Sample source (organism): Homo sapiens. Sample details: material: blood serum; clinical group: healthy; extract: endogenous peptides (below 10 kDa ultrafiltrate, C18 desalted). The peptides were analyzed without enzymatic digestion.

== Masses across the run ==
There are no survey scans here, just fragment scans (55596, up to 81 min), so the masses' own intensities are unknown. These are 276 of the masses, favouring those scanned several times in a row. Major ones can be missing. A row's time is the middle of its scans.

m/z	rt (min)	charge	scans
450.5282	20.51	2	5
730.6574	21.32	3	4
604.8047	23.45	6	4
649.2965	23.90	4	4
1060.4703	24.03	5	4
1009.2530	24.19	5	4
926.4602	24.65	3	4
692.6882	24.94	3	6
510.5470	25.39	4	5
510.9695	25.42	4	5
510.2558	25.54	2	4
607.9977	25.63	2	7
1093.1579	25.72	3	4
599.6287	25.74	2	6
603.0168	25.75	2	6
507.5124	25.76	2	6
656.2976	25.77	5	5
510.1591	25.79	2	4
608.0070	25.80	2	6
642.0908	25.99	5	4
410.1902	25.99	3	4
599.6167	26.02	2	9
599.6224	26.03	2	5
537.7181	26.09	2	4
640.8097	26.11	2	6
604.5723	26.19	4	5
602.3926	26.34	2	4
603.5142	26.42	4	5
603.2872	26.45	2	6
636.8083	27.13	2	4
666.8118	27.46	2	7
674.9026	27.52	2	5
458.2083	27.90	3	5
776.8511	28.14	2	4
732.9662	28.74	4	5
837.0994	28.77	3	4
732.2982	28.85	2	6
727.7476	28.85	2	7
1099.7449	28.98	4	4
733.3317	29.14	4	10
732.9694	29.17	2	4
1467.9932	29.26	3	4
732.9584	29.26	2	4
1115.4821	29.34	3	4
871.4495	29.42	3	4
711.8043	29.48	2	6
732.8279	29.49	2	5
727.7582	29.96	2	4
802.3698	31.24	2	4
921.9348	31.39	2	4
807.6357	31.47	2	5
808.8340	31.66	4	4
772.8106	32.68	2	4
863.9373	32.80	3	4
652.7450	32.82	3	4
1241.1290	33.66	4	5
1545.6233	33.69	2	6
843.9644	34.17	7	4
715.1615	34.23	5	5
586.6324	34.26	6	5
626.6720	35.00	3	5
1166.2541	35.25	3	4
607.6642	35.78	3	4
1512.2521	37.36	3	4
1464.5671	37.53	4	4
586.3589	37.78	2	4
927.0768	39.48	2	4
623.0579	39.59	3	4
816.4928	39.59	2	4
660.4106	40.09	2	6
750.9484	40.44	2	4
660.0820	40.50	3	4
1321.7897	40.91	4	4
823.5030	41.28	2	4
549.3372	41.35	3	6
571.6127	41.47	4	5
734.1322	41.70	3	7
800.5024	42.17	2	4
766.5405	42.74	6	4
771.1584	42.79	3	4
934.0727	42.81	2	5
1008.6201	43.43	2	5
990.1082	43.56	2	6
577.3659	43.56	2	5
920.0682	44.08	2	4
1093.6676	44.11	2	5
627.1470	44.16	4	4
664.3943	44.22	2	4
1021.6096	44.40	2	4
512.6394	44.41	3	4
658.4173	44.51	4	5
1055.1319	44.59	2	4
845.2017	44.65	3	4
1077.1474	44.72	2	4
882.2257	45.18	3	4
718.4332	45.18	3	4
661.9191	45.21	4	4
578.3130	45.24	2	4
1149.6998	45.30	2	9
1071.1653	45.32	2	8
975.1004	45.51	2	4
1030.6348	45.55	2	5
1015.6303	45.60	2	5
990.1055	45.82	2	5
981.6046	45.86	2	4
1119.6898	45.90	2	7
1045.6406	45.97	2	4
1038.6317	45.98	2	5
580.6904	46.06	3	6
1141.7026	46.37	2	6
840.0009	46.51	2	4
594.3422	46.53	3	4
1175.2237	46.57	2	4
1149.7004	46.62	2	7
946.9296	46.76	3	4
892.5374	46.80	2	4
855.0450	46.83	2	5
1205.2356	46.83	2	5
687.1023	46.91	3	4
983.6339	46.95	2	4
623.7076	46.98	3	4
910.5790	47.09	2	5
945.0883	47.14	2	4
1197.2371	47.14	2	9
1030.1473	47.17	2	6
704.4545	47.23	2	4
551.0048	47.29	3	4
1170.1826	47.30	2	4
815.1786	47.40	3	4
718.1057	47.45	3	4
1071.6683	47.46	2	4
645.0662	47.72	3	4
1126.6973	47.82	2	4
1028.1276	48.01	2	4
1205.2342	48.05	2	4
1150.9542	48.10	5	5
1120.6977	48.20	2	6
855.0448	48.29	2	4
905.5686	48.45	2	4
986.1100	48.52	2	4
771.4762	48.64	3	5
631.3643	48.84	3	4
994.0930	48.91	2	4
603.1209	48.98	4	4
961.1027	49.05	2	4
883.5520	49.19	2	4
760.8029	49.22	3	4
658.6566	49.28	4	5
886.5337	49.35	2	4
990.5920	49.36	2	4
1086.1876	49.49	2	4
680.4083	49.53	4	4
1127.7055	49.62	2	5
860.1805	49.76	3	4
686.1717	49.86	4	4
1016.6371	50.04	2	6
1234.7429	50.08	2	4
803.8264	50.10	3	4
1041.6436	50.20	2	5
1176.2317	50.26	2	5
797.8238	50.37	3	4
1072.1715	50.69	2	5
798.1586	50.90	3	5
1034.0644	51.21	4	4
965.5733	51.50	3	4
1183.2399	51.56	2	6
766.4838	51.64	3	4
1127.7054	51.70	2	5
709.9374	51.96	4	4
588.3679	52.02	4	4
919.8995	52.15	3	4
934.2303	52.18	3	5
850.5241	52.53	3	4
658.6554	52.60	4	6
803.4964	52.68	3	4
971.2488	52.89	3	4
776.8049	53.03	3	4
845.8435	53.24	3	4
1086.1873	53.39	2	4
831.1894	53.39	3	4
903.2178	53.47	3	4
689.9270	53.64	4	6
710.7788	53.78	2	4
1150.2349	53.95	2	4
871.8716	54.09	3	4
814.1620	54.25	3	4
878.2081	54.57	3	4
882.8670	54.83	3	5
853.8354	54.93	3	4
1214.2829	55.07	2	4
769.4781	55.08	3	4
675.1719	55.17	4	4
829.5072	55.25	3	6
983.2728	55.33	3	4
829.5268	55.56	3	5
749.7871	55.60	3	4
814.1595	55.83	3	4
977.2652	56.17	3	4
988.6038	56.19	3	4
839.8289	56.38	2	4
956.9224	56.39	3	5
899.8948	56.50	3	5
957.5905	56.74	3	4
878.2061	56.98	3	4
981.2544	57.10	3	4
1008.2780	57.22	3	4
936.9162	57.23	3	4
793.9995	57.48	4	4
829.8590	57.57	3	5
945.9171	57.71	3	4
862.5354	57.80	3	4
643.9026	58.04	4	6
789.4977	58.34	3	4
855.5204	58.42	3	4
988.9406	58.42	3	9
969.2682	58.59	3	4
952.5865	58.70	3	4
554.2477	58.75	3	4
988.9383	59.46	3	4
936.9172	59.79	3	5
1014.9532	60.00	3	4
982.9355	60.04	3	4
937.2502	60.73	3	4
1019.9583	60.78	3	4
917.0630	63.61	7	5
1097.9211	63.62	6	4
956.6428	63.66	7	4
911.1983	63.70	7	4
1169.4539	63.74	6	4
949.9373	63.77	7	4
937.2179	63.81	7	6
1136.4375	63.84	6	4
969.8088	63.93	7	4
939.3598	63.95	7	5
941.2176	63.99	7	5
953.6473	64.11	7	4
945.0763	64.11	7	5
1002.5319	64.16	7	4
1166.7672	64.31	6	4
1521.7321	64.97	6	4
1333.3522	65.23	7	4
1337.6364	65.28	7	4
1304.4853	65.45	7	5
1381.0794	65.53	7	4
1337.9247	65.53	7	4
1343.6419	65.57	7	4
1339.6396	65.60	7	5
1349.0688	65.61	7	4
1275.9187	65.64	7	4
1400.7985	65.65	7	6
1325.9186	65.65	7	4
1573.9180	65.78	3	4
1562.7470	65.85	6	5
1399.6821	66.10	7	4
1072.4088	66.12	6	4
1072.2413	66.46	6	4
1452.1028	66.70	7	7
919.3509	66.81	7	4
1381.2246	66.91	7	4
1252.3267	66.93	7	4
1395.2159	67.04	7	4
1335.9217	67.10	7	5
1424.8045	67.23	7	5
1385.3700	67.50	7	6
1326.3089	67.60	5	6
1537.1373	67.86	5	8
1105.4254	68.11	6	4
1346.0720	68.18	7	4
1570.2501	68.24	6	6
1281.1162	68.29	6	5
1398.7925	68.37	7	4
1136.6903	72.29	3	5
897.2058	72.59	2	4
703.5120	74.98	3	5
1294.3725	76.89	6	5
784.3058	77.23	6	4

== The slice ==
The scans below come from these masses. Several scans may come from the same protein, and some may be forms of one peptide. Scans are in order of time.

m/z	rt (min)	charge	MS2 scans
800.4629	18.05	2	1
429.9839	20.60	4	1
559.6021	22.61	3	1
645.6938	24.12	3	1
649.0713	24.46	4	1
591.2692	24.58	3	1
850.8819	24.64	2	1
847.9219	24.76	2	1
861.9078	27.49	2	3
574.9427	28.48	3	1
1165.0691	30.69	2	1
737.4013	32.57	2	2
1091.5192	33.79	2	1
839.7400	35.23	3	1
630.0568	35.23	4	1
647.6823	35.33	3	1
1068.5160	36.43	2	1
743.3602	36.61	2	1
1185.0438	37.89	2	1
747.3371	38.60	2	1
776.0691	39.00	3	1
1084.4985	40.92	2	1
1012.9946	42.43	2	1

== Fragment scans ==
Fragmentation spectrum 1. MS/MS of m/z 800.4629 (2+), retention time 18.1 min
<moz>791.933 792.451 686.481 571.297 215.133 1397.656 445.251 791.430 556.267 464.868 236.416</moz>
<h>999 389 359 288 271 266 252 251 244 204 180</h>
Sequence: PYLALIHTIILM(+15.99)VS
Estimated confidence: 0.55
Alternative assignments: other - 0.45
From: Volume-regulated anion channel subunit LRRC8D (LRRC8D, Q7L1W4), if the peptide is right
Annotated peaks: 445.251 -> b(4), 792.451 -> y(7)

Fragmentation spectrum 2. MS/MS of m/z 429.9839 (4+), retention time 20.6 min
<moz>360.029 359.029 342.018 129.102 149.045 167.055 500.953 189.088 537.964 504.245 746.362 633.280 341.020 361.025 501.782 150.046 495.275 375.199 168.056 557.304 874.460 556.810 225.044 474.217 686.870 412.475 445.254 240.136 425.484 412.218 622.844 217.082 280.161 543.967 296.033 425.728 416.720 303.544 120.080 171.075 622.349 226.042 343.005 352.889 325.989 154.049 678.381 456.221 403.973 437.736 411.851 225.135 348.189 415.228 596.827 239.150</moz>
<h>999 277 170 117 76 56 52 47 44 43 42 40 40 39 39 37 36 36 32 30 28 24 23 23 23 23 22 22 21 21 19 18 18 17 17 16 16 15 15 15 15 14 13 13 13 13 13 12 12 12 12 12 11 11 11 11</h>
Sequence: SEKEIQKKIEEERA
Estimated confidence: 0.99
From: Nexilin (NEXN, Q0ZGT2)
Annotated peaks: 189.088 -> a(2), 217.082 -> b(2), 375.199 -> y(3), 425.484 -> precursor-18^4, 425.728 -> precursor-17^4, 437.736 -> y(7)^2, 474.217 -> b(4), 500.953 -> y(12)^3, 501.782 -> y(8)^2, 504.245 -> y(4), 543.967 -> y(13)^3, 556.810 -> y(9)-18^2, 557.304 -> y(9)-17^2, 622.349 -> y(10)^2, 633.280 -> y(5), 686.870 -> y(11)^2, 746.362 -> y(6), 874.460 -> y(7)

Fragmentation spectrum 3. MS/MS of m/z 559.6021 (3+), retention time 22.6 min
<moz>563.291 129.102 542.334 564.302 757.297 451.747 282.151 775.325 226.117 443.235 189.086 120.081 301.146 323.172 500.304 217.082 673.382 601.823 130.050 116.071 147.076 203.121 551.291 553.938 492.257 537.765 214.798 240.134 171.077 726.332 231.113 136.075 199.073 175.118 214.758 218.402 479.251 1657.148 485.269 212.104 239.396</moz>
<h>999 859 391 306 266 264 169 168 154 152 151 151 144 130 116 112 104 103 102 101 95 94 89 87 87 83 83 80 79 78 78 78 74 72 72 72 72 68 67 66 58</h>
Sequence: ESEEKGDPNKPSGFR
Estimated confidence: 0.90
From: PDZ and LIM domain protein 1 (PDLIM1, O00151)
Annotated peaks: 120.081 -> Imm-F, 175.118 -> y(1), 189.086 -> a(2), 199.073 -> b(2)-18, 212.104 -> internal PN, 217.082 -> b(2), 282.151 -> y(5)^2, 443.235 -> y(8)-17^2, 451.747 -> y(8)^2, 537.765 -> y(10)^2, 563.291 -> y(5), 601.823 -> y(11)^2, 673.382 -> y(6)-18, 757.297 -> b(7)-18, 775.325 -> b(7)

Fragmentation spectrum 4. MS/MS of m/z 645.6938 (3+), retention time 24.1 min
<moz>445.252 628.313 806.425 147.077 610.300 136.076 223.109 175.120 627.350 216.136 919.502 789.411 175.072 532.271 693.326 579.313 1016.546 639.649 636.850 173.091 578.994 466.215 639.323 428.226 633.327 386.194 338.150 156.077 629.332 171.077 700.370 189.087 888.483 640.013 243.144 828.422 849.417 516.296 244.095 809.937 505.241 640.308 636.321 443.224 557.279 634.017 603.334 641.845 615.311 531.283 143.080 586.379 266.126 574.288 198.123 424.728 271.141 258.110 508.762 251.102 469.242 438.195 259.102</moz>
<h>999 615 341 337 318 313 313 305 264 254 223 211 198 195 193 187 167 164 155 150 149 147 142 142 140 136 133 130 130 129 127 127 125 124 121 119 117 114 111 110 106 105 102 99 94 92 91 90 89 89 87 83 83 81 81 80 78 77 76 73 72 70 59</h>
Sequence: AEHQINLIKVDDNKKLG
Estimated confidence: 0.90
From: Small ribosomal subunit protein eS12 (RPS12, P25398)
Annotated peaks: 173.091 -> a(2), 338.150 -> b(3), 466.215 -> b(4), 640.013 -> precursor-17^3, 693.326 -> b(6), 789.411 -> y(7), 806.425 -> b(7), 809.937 -> b(14)^2, 888.483 -> y(8), 919.502 -> b(8)

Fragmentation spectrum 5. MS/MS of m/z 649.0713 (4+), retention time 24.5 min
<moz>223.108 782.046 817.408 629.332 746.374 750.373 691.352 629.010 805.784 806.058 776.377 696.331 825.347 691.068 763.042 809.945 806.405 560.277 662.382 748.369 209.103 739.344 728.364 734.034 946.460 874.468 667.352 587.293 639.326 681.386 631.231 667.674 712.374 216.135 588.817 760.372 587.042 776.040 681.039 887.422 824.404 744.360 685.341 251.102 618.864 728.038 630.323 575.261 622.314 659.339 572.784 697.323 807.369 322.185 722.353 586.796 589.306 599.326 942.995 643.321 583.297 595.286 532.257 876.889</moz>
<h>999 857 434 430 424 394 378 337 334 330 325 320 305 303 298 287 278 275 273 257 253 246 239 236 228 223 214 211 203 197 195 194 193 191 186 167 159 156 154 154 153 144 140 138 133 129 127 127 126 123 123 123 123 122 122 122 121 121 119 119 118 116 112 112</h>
Sequence: AHLQDVNRELTNQQEASVERQQ
Estimated confidence: 0.90
From: Dynactin subunit 1 (DCTN1, Q14203)
Annotated peaks: 209.103 -> b(2), 322.185 -> b(3), 532.257 -> b(9)^2, 560.277 -> y(4), 588.817 -> b(10)^2, 630.323 -> b(11)-18^2, 639.326 -> b(11)^2, 659.339 -> y(5), 728.364 -> y(6)-18, 746.374 -> y(6), 760.372 -> b(13)^2, 817.408 -> y(7), 824.404 -> b(14)^2, 946.460 -> y(8)

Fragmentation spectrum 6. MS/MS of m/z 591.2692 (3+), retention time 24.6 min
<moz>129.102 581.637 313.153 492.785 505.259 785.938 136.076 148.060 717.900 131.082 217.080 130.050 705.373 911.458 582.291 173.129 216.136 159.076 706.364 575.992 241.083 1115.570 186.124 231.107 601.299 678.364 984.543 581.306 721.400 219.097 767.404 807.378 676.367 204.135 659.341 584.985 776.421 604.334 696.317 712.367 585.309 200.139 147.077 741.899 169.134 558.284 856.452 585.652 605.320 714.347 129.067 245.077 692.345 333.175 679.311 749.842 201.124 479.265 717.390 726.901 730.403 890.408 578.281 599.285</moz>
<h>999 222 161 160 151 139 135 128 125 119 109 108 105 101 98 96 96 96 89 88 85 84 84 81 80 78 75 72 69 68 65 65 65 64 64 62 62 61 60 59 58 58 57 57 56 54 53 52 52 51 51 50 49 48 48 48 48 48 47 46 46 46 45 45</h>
Sequence: ASDDEEDVSSKVEKAY
Estimated confidence: 0.60
Alternative assignments: other - 0.40
From: Nexilin (NEXN, Q0ZGT2), if the peptide is right
Annotated peaks: 131.082 -> a(2), 136.076 -> Imm-Y, 159.076 -> b(2), 692.345 -> y(12)^2, 749.842 -> y(13)^2, 807.378 -> y(14)^2

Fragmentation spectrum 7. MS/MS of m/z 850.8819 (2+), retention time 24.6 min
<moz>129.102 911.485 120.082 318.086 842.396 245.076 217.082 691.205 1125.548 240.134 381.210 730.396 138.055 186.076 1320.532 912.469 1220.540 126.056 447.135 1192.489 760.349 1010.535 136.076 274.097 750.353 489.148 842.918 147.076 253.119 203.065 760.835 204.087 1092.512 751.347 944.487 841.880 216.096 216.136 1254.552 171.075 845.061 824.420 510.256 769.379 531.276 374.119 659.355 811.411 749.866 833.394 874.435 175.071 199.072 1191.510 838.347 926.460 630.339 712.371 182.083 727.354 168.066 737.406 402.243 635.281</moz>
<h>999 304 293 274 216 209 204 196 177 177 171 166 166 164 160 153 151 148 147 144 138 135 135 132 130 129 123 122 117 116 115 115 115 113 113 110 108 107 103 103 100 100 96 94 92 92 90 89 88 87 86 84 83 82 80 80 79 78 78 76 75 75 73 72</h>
Sequence: SDDEEDVSSKVEKAY
Estimated confidence: 0.99
From: Nexilin (NEXN, Q0ZGT2)
Annotated peaks: 136.076 -> Imm-Y, 175.071 -> a(2), 182.083 -> y(1), 203.065 -> b(2), 253.119 -> y(2), 374.119 -> internal DEE, 381.210 -> y(3), 447.135 -> b(4), 489.148 -> internal DDEE, 510.256 -> y(4), 691.205 -> b(6), 737.406 -> y(6), 751.347 -> b(14)-18^2, 760.349 -> b(14)^2, 841.880 -> precursor-18^2, 911.485 -> y(8), 1010.535 -> y(9), 1191.510 -> b(11), 1320.532 -> b(12)

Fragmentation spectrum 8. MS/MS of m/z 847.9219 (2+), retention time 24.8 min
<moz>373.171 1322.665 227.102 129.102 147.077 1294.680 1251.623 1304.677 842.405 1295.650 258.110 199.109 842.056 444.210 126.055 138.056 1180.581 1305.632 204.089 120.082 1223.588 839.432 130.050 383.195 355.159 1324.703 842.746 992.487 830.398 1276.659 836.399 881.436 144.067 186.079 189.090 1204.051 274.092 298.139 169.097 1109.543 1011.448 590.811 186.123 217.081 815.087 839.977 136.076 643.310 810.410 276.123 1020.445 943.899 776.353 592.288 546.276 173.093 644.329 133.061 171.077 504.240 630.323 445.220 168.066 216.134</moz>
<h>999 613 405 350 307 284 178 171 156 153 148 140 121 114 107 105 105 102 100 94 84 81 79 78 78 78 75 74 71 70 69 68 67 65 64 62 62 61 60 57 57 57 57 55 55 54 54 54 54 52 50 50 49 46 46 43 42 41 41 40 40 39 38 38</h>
Sequence: EPLQARADEVAAAPEQ
Estimated confidence: 0.98
From: Neutrophil defensin 3 (DEFA3, P59666) (or a close relative)
Annotated peaks: 130.050 -> y(1)-17, 147.077 -> y(1), 169.097 -> internal AP, 199.109 -> a(2), 227.102 -> b(2), 258.110 -> y(2)-18, 276.123 -> y(2), 298.139 -> internal APE, 355.159 -> y(3)-18, 373.171 -> y(3), 444.210 -> y(4), 546.276 -> b(10)-18^2, 590.811 -> b(11)^2, 881.436 -> b(8), 992.487 -> b(9)-18, 1109.543 -> b(10), 1180.581 -> b(11), 1251.623 -> b(12), 1304.677 -> b(13)-18, 1305.632 -> b(13)-17, 1322.665 -> b(13)

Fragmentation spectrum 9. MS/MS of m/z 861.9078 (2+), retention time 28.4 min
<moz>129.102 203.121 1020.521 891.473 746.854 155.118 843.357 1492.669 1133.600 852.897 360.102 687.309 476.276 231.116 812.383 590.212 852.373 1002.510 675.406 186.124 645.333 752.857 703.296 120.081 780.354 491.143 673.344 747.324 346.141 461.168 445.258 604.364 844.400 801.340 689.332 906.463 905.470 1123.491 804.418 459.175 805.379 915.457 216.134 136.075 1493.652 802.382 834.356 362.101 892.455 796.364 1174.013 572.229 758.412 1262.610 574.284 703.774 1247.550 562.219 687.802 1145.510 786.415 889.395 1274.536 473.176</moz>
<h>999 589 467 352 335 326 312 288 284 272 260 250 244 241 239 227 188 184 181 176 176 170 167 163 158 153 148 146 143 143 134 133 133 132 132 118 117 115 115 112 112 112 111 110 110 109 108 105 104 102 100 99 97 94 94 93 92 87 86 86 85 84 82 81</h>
Sequence: VMDDEIESEAKKESL
Estimated confidence: 0.99
From: Nexilin (NEXN, Q0ZGT2)
Annotated peaks: 203.121 -> a(2), 231.116 -> b(2), 346.141 -> b(3), 360.102 -> internal DDE, 362.101 -> internal MDD, 461.168 -> b(4), 476.276 -> y(4), 491.143 -> internal MDDE, 562.219 -> a(5), 590.212 -> b(5), 604.364 -> y(5), 675.406 -> y(6), 689.332 -> y(12)^2, 703.296 -> b(6), 746.854 -> y(13)^2, 752.857 -> b(13)^2, 796.364 -> b(14)^2, 812.383 -> y(14)^2, 852.897 -> precursor-18^2, 891.473 -> y(8), 1002.510 -> y(9)-18, 1020.521 -> y(9), 1133.600 -> y(10), 1247.550 -> b(11)

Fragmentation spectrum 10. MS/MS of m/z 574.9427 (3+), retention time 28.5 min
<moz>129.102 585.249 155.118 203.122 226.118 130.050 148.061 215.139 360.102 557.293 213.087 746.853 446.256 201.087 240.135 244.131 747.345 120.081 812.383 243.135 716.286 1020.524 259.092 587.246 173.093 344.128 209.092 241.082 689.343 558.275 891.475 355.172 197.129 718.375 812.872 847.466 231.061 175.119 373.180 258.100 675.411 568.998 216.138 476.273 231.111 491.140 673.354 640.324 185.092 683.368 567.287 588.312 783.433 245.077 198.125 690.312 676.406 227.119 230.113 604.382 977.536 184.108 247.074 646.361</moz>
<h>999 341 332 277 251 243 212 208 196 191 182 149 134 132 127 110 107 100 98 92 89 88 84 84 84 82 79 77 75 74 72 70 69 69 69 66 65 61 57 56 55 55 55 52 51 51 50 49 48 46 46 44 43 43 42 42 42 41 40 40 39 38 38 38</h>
Same neutral mass as scan 9, in a different charge state and at about the same time. Recurring here: that scan's y(4), y(6), y(8), y(9), y(12)^2, y(13)^2 and y(14)^2.
Sequence: VMDDEIESEAKKESL
Estimated confidence: 0.90
From: Nexilin (NEXN, Q0ZGT2)
Annotated peaks: 203.122 -> a(2), 476.273 -> y(4), 675.411 -> y(6), 689.343 -> y(12)^2, 746.853 -> y(13)^2, 812.383 -> y(14)^2, 891.475 -> y(8), 1020.524 -> y(9)

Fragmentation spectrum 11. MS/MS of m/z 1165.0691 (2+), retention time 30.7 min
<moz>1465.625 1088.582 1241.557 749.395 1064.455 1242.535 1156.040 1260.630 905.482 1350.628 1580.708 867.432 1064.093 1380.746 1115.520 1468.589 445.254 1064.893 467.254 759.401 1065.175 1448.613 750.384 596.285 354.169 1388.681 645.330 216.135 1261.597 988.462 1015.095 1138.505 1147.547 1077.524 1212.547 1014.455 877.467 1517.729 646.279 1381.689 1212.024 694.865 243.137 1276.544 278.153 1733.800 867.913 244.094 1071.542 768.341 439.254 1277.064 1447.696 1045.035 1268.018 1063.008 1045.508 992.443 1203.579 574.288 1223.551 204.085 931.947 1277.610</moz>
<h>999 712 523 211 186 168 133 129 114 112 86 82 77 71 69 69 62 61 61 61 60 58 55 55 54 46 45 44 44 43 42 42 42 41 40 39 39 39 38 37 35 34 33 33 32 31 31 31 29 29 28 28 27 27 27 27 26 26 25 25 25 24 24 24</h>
Sequence: (-17.03)-QEILESEEKGDPNKPSGFRSV
Estimated confidence: 0.99
From: PDZ and LIM domain protein 1 (PDLIM1, O00151)
Annotated peaks: 354.169 -> b(3), 439.254 -> a(4), 467.254 -> b(4), 596.285 -> b(5), 694.865 -> y(13)^2, 749.395 -> y(7), 750.384 -> y(14)-18^2, 759.401 -> y(14)^2, 867.432 -> y(16)^2, 931.947 -> y(17)^2, 1045.035 -> y(19)^2, 1063.008 -> b(19)^2, 1071.542 -> y(10)-17, 1088.582 -> y(10), 1223.551 -> b(11)-18, 1241.557 -> b(11), 1260.630 -> y(12)

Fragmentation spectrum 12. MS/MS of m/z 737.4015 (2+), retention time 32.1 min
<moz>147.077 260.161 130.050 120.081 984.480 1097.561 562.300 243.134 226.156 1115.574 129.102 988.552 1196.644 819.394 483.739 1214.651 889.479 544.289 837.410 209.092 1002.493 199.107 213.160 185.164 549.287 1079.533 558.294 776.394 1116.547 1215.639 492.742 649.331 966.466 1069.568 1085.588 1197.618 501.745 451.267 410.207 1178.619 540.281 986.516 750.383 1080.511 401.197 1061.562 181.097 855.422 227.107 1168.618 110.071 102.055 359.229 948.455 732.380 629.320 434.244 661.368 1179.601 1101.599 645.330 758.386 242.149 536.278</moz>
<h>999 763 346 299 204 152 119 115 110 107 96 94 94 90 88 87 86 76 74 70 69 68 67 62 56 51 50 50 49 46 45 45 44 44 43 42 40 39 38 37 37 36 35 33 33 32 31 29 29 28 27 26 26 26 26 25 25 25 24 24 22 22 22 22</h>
Sequence: EPPKQSTSFLVLQ
Estimated confidence: 0.99
From: PDZ and LIM domain protein 1 (PDLIM1, O00151)
Annotated peaks: 102.055 -> a(1), 120.081 -> Imm-F, 130.050 -> y(1)-17, 147.077 -> y(1), 185.164 -> internal LV-28, 199.107 -> a(2), 209.092 -> b(2)-18, 213.160 -> internal LV, 226.156 -> internal PK, 227.107 -> b(2), 242.149 -> y(2)-18, 243.134 -> y(2)-17, 260.161 -> y(2), 359.229 -> y(3), 434.244 -> b(4)-18, 451.267 -> internal PPKQ, 492.742 -> b(9)-18^2, 501.745 -> b(9)^2, 549.287 -> b(10)-18^2, 558.294 -> b(10)^2, 562.300 -> b(5)-18, 649.331 -> b(6)-18, 750.383 -> b(7)-18, 837.410 -> b(8)-18, 855.422 -> b(8), 984.480 -> b(9)-18, 1002.493 -> b(9), 1097.561 -> b(10)-18, 1115.574 -> b(10), 1196.644 -> b(11)-18, 1197.618 -> b(11)-17, 1214.651 -> b(11)

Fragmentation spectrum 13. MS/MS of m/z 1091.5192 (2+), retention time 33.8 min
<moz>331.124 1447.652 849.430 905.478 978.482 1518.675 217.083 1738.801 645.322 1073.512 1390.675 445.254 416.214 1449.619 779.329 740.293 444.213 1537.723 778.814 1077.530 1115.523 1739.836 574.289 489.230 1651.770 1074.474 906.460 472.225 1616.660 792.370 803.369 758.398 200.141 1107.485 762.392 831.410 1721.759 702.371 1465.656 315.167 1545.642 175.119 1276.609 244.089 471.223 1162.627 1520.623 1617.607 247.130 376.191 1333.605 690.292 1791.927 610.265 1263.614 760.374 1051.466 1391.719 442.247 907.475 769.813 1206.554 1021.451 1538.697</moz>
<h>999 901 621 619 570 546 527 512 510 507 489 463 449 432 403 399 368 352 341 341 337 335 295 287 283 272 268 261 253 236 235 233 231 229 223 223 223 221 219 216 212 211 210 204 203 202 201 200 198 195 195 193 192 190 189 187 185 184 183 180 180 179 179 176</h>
Sequence: SENISNFNNALESKTAASGVE
Estimated confidence: 0.99
From: PDZ and LIM domain protein 1 (PDLIM1, O00151)
Annotated peaks: 217.083 -> b(2), 247.130 -> y(2), 315.167 -> internal NIS, 331.124 -> b(3), 416.214 -> a(4), 444.213 -> b(4), 760.374 -> y(15)-18^2, 762.392 -> y(8), 831.410 -> y(9)-18, 849.430 -> y(9), 978.482 -> y(10), 1333.605 -> b(12), 1390.675 -> y(14), 1537.723 -> y(15), 1651.770 -> y(16), 1738.801 -> y(17)

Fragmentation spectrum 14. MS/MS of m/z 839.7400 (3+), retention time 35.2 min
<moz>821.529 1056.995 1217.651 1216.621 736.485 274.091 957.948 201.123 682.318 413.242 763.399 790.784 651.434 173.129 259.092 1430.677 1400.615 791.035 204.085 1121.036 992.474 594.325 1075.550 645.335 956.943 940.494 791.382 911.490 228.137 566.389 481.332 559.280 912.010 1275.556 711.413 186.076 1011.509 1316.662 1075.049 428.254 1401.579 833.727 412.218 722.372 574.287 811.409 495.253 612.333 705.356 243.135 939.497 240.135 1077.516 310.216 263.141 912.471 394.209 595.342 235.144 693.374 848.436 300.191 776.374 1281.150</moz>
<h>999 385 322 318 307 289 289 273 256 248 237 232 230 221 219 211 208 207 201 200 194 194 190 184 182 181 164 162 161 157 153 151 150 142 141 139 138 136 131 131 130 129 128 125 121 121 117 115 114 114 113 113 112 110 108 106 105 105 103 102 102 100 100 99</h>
Sequence: LIRQQQEMEEDQRWLEKEE
Estimated confidence: 0.90
From: Focal adhesion kinase 1 (PTK2, Q05397)
Annotated peaks: 259.092 -> y(2)-18, 495.253 -> y(7)^2, 559.280 -> y(8)^2, 833.727 -> precursor-18^3, 992.474 -> b(15)^2, 1056.995 -> b(16)^2, 1121.036 -> b(17)^2, 1400.615 -> b(11)

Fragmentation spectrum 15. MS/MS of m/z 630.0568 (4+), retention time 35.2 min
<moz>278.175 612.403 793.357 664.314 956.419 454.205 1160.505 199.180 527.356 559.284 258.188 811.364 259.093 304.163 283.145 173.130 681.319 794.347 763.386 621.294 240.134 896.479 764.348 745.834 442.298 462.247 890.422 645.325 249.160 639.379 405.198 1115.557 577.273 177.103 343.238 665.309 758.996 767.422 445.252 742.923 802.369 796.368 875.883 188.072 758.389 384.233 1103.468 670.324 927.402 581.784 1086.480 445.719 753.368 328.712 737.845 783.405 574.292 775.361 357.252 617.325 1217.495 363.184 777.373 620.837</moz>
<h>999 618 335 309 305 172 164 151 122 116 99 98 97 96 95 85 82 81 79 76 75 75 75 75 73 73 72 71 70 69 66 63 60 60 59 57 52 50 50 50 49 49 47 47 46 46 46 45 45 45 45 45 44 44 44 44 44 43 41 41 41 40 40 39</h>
Sequence: LIRQQQEMEEDQRWLEKEE
Estimated confidence: 0.90
From: Focal adhesion kinase 1 (PTK2, Q05397)
Annotated peaks: 199.180 -> a(2), 259.093 -> y(2)-18, 384.233 -> b(6)^2, 405.198 -> y(3), 559.284 -> y(8)^2, 681.319 -> y(10)^2, 745.834 -> y(11)^2, 764.348 -> y(17)^3, 811.364 -> y(12)^2, 875.883 -> y(13)^2, 896.479 -> b(7)

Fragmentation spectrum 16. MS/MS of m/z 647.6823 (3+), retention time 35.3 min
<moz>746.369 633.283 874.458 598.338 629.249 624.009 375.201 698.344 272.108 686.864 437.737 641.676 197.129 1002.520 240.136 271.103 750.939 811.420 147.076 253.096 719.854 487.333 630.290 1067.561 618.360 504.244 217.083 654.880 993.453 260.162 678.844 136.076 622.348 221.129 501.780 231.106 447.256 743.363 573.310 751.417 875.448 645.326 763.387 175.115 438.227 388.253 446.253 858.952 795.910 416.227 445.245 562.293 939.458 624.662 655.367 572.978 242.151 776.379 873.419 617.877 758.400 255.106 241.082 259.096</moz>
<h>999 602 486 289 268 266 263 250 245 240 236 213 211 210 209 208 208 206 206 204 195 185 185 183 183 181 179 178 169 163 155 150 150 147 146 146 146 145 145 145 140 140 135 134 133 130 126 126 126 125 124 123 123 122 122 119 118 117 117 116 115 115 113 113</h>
Against scan 2, this peptide measures about 224.12 Da heavier. The peaks in common include scan 2's y(4), y(5), y(6), y(7), y(7)^2, y(8)^2, y(10)^2 and y(11)^2. Moved by the same mass: that scan's b(4) to 698.344 (b(6) here).
Sequence: (-17.03)-QLSEKEIQKKIEEERA
Estimated confidence: 0.99
From: Nexilin (NEXN, Q0ZGT2)
Annotated peaks: 197.129 -> a(2), 217.083 -> internal SE, 242.151 -> internal IQ, 375.201 -> y(3), 437.737 -> y(7)^2, 501.780 -> y(8)^2, 504.244 -> y(4), 572.978 -> y(14)^3, 573.310 -> y(14)^3 iso1, 598.338 -> b(10)^2, 622.348 -> y(10)^2, 633.283 -> y(5), 641.676 -> precursor-18^3, 654.880 -> b(11)^2, 686.864 -> y(11)^2, 698.344 -> b(6), 746.369 -> y(6), 811.420 -> b(7), 858.952 -> y(14)^2, 874.458 -> y(7), 1067.561 -> b(9)

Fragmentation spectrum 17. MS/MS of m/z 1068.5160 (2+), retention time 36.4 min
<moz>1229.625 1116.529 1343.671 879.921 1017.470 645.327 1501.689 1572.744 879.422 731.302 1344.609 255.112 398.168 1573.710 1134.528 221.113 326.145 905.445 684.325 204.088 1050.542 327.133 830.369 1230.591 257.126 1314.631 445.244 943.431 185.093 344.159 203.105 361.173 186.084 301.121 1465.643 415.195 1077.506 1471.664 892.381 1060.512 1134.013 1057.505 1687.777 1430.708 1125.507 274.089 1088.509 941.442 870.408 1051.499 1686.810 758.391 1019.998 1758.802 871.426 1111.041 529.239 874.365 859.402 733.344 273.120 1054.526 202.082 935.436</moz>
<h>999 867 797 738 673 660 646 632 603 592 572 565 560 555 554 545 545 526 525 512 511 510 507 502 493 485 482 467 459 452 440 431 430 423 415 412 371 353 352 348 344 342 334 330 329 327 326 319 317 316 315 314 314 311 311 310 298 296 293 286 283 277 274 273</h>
Sequence: GTKPAGGDFGEVLNSAANASATT
Estimated confidence: 0.90
From: Tumor protein D52 (TPD52, P55327)
Annotated peaks: 203.105 -> y(2)-18, 221.113 -> y(2), 257.126 -> internal AAN, 273.120 -> internal NSA, 344.159 -> internal NSAA, 361.173 -> y(4)-18, 398.168 -> internal PAGGD, 684.325 -> b(8), 870.408 -> b(10)-18, 879.422 -> b(19)^2, 879.921 -> b(19)^2 iso1, 1017.470 -> b(11), 1116.529 -> b(12), 1229.625 -> b(13), 1230.591 -> y(13)-18, 1343.671 -> b(14), 1430.708 -> b(15), 1572.744 -> b(17), 1686.810 -> b(18)

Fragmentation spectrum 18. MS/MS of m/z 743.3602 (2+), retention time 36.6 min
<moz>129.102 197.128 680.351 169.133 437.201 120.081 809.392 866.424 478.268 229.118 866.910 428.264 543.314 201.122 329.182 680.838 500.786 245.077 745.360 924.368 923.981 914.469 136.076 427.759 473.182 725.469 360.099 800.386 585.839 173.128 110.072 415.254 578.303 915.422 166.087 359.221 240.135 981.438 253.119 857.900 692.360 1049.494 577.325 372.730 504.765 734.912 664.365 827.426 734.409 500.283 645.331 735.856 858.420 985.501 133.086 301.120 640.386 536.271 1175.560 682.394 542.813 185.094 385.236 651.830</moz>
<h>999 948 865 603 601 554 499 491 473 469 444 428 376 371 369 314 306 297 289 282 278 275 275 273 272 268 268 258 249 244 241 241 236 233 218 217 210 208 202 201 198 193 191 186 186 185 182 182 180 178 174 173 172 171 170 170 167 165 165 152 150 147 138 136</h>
Sequence: LDEDVSYKVPSSF
Estimated confidence: 0.99
From: Cas scaffolding protein family member 4 (CASS4, Q9NQ75)
Annotated peaks: 120.081 -> Imm-F, 136.076 -> Imm-Y, 166.087 -> y(1), 201.122 -> a(2), 229.118 -> b(2), 253.119 -> y(2), 437.201 -> y(4), 473.182 -> b(4), 478.268 -> internal VSYK, 536.271 -> y(5), 664.365 -> y(6), 827.426 -> y(7), 914.469 -> y(8), 1049.494 -> b(9)

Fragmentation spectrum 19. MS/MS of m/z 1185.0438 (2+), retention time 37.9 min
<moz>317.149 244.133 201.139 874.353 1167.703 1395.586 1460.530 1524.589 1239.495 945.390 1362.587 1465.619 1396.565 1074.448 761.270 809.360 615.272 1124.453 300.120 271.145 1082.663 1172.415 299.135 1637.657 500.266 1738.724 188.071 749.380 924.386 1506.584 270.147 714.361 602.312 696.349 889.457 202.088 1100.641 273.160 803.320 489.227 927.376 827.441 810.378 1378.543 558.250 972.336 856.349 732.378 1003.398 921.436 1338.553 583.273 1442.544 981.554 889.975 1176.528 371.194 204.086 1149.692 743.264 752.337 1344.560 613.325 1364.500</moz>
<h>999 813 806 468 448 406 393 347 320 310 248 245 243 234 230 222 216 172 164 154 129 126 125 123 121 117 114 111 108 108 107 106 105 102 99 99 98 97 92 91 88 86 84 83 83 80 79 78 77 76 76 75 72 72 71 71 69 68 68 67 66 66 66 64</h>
Sequence: LSSLTETIEGVDAEDGHGPGEQQ
Estimated confidence: 0.99
From: Complement factor B (CFB, P00751)
Annotated peaks: 270.147 -> b(3)-18, 558.250 -> y(5), 613.325 -> b(6)-18, 615.272 -> y(6), 714.361 -> b(7)-18, 732.378 -> b(7), 752.337 -> y(7), 809.360 -> y(8), 827.441 -> b(8)-18, 924.386 -> y(9), 1124.453 -> y(11), 1176.528 -> precursor-17^2, 1239.495 -> y(12), 1338.553 -> y(13), 1378.543 -> y(14)-17, 1395.586 -> y(14), 1506.584 -> y(15)-18, 1738.724 -> y(17)

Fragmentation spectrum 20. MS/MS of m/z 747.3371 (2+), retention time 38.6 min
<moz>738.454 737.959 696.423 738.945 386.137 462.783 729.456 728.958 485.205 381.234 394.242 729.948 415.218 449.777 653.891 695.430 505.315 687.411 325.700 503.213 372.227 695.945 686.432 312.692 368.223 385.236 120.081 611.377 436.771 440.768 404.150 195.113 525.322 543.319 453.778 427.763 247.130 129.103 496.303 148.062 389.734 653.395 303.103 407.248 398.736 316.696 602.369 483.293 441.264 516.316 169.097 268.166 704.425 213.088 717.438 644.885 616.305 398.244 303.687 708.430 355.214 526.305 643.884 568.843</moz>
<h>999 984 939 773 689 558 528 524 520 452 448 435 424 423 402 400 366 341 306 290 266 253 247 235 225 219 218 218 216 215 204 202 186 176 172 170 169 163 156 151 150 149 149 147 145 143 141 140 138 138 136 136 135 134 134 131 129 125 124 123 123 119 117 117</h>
Sequence: (+42.01)-METVISSDSSPAVE
Estimated confidence: 0.99
From: 5'-AMP-activated protein kinase subunit gamma-1 (PRKAG1, P54619)
Annotated peaks: 148.062 -> y(1), 247.130 -> y(2), 303.103 -> b(2), 386.137 -> b(3)-18, 404.150 -> b(3), 415.218 -> y(4), 485.205 -> b(4)-18, 503.213 -> b(4), 616.305 -> b(5)

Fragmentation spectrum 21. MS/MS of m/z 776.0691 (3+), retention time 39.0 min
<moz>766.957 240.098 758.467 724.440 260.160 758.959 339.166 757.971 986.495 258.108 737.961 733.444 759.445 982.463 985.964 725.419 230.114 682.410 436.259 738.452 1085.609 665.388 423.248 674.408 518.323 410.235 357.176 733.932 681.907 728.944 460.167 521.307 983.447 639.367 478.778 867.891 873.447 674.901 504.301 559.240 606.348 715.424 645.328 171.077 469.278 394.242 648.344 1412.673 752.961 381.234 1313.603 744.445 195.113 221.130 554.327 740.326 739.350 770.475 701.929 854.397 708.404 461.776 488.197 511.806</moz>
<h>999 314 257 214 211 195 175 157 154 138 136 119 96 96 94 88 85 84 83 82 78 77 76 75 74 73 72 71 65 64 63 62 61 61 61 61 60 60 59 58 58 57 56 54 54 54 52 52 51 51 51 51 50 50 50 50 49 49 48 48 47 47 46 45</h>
Sequence: (-17.03)-QEKQELNEPPKQSTSFLVLQ
Estimated confidence: 0.60
Alternative assignments: other - 0.40
From: PDZ and LIM domain protein 1 (PDLIM1, O00151), if the peptide is right
Annotated peaks: 260.160 -> y(2), 739.350 -> b(6), 854.397 -> b(15)^2, 982.463 -> b(8)

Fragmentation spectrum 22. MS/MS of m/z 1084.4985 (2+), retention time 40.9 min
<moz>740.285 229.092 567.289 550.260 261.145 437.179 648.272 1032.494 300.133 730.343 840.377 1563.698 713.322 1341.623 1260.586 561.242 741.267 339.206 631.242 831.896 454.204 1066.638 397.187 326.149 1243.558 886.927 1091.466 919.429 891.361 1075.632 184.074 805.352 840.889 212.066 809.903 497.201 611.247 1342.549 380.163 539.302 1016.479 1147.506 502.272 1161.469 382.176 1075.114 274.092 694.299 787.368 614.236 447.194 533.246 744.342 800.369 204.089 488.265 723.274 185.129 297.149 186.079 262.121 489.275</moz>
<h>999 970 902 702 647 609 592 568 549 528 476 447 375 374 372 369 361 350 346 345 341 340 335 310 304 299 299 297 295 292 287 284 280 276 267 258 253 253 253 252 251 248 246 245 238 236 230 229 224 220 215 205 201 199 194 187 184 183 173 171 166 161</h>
Sequence: NNPAGLYSSENISNFNNALE
Estimated confidence: 0.90
From: PDZ and LIM domain protein 1 (PDLIM1, O00151)
Annotated peaks: 212.066 -> b(2)-17, 229.092 -> b(2), 261.145 -> y(2), 300.133 -> internal NNA, 326.149 -> b(3), 339.206 -> internal PAGL, 380.163 -> b(4)-17, 397.187 -> b(4), 437.179 -> b(5)-17, 454.204 -> b(5), 550.260 -> b(6)-17, 567.289 -> b(6), 713.322 -> b(7)-17, 730.343 -> b(7), 800.369 -> b(8)-17, 1147.506 -> b(11), 1243.558 -> b(12)-17, 1260.586 -> b(12)

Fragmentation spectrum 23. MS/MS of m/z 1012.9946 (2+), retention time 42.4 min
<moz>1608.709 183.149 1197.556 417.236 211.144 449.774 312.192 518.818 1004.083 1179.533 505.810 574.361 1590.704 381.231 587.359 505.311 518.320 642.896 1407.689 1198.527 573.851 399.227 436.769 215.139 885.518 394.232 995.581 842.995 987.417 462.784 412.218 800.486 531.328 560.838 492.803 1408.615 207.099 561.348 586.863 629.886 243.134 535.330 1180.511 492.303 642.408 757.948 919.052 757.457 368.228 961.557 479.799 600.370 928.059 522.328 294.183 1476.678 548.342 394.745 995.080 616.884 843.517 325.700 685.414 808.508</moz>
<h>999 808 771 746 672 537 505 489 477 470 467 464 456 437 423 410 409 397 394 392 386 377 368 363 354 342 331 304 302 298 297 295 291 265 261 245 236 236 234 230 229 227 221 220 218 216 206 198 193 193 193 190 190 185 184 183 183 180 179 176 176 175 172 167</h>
Sequence: ELYDDVDHPLPISNPLTS
Estimated confidence: 0.90
From: Src kinase-associated phosphoprotein 2 (SKAP2, O75563)
Annotated peaks: 207.099 -> y(2), 215.139 -> a(2), 243.134 -> b(2), 399.227 -> y(4)-18, 417.236 -> y(4), 987.417 -> b(8), 1179.533 -> b(10)-18, 1197.556 -> b(10), 1407.689 -> b(12)

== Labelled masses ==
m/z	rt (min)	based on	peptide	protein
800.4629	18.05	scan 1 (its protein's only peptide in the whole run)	PYLALIHTIILM(+15.99)VS (uncertain)	LRRC8D, if the peptide is right (rests on one peptide)
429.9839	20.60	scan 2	SEKEIQKKIEEERA	NEXN
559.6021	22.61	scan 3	ESEEKGDPNKPSGFR	PDLIM1
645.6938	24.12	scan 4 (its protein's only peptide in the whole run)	AEHQINLIKVDDNKKLG	RPS12 (rests on one peptide)
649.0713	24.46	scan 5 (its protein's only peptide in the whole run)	AHLQDVNRELTNQQEASVERQQ	DCTN1 (rests on one peptide)
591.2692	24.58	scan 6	ASDDEEDVSSKVEKAY (uncertain)	NEXN, if the peptide is right
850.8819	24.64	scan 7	SDDEEDVSSKVEKAY	NEXN
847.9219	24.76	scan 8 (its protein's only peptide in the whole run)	EPLQARADEVAAAPEQ	DEFA3 (or a close relative) (rests on one peptide)
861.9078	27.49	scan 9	VMDDEIESEAKKESL	NEXN
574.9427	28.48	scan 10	VMDDEIESEAKKESL	NEXN
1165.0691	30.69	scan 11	(-17.03)-QEILESEEKGDPNKPSGFRSV	PDLIM1
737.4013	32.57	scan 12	EPPKQSTSFLVLQ	PDLIM1
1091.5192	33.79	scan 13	SENISNFNNALESKTAASGVE	PDLIM1
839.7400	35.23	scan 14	LIRQQQEMEEDQRWLEKEE	PTK2
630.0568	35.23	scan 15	LIRQQQEMEEDQRWLEKEE	PTK2
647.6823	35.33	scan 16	(-17.03)-QLSEKEIQKKIEEERA	NEXN
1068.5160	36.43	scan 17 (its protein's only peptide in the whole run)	GTKPAGGDFGEVLNSAANASATT	TPD52 (rests on one peptide)
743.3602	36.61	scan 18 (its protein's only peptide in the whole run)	LDEDVSYKVPSSF	CASS4 (rests on one peptide)
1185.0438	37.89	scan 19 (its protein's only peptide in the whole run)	LSSLTETIEGVDAEDGHGPGEQQ	CFB (rests on one peptide)
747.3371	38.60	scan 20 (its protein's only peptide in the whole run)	(+42.01)-METVISSDSSPAVE	PRKAG1 (rests on one peptide)
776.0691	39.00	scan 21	(-17.03)-QEKQELNEPPKQSTSFLVLQ (uncertain)	PDLIM1, if the peptide is right
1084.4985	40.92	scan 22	NNPAGLYSSENISNFNNALE	PDLIM1
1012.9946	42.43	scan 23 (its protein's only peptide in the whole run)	ELYDDVDHPLPISNPLTS	SKAP2 (rests on one peptide)

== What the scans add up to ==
- Scans 2, 7, 9, 10 and 16: 4 peptides of Nexilin (NEXN, Q0ZGT2). These scans cover residues 80-94, 228-242 and 457-472 of its 675 residues. Scan 6 may belong here too.
- Scans 3, 11, 12, 13 and 22: 5 peptides of PDZ and LIM domain protein 1 (PDLIM1, O00151). These scans cover residues 145-173 and 208-240 of its 329 residues. Scan 21 may belong here too.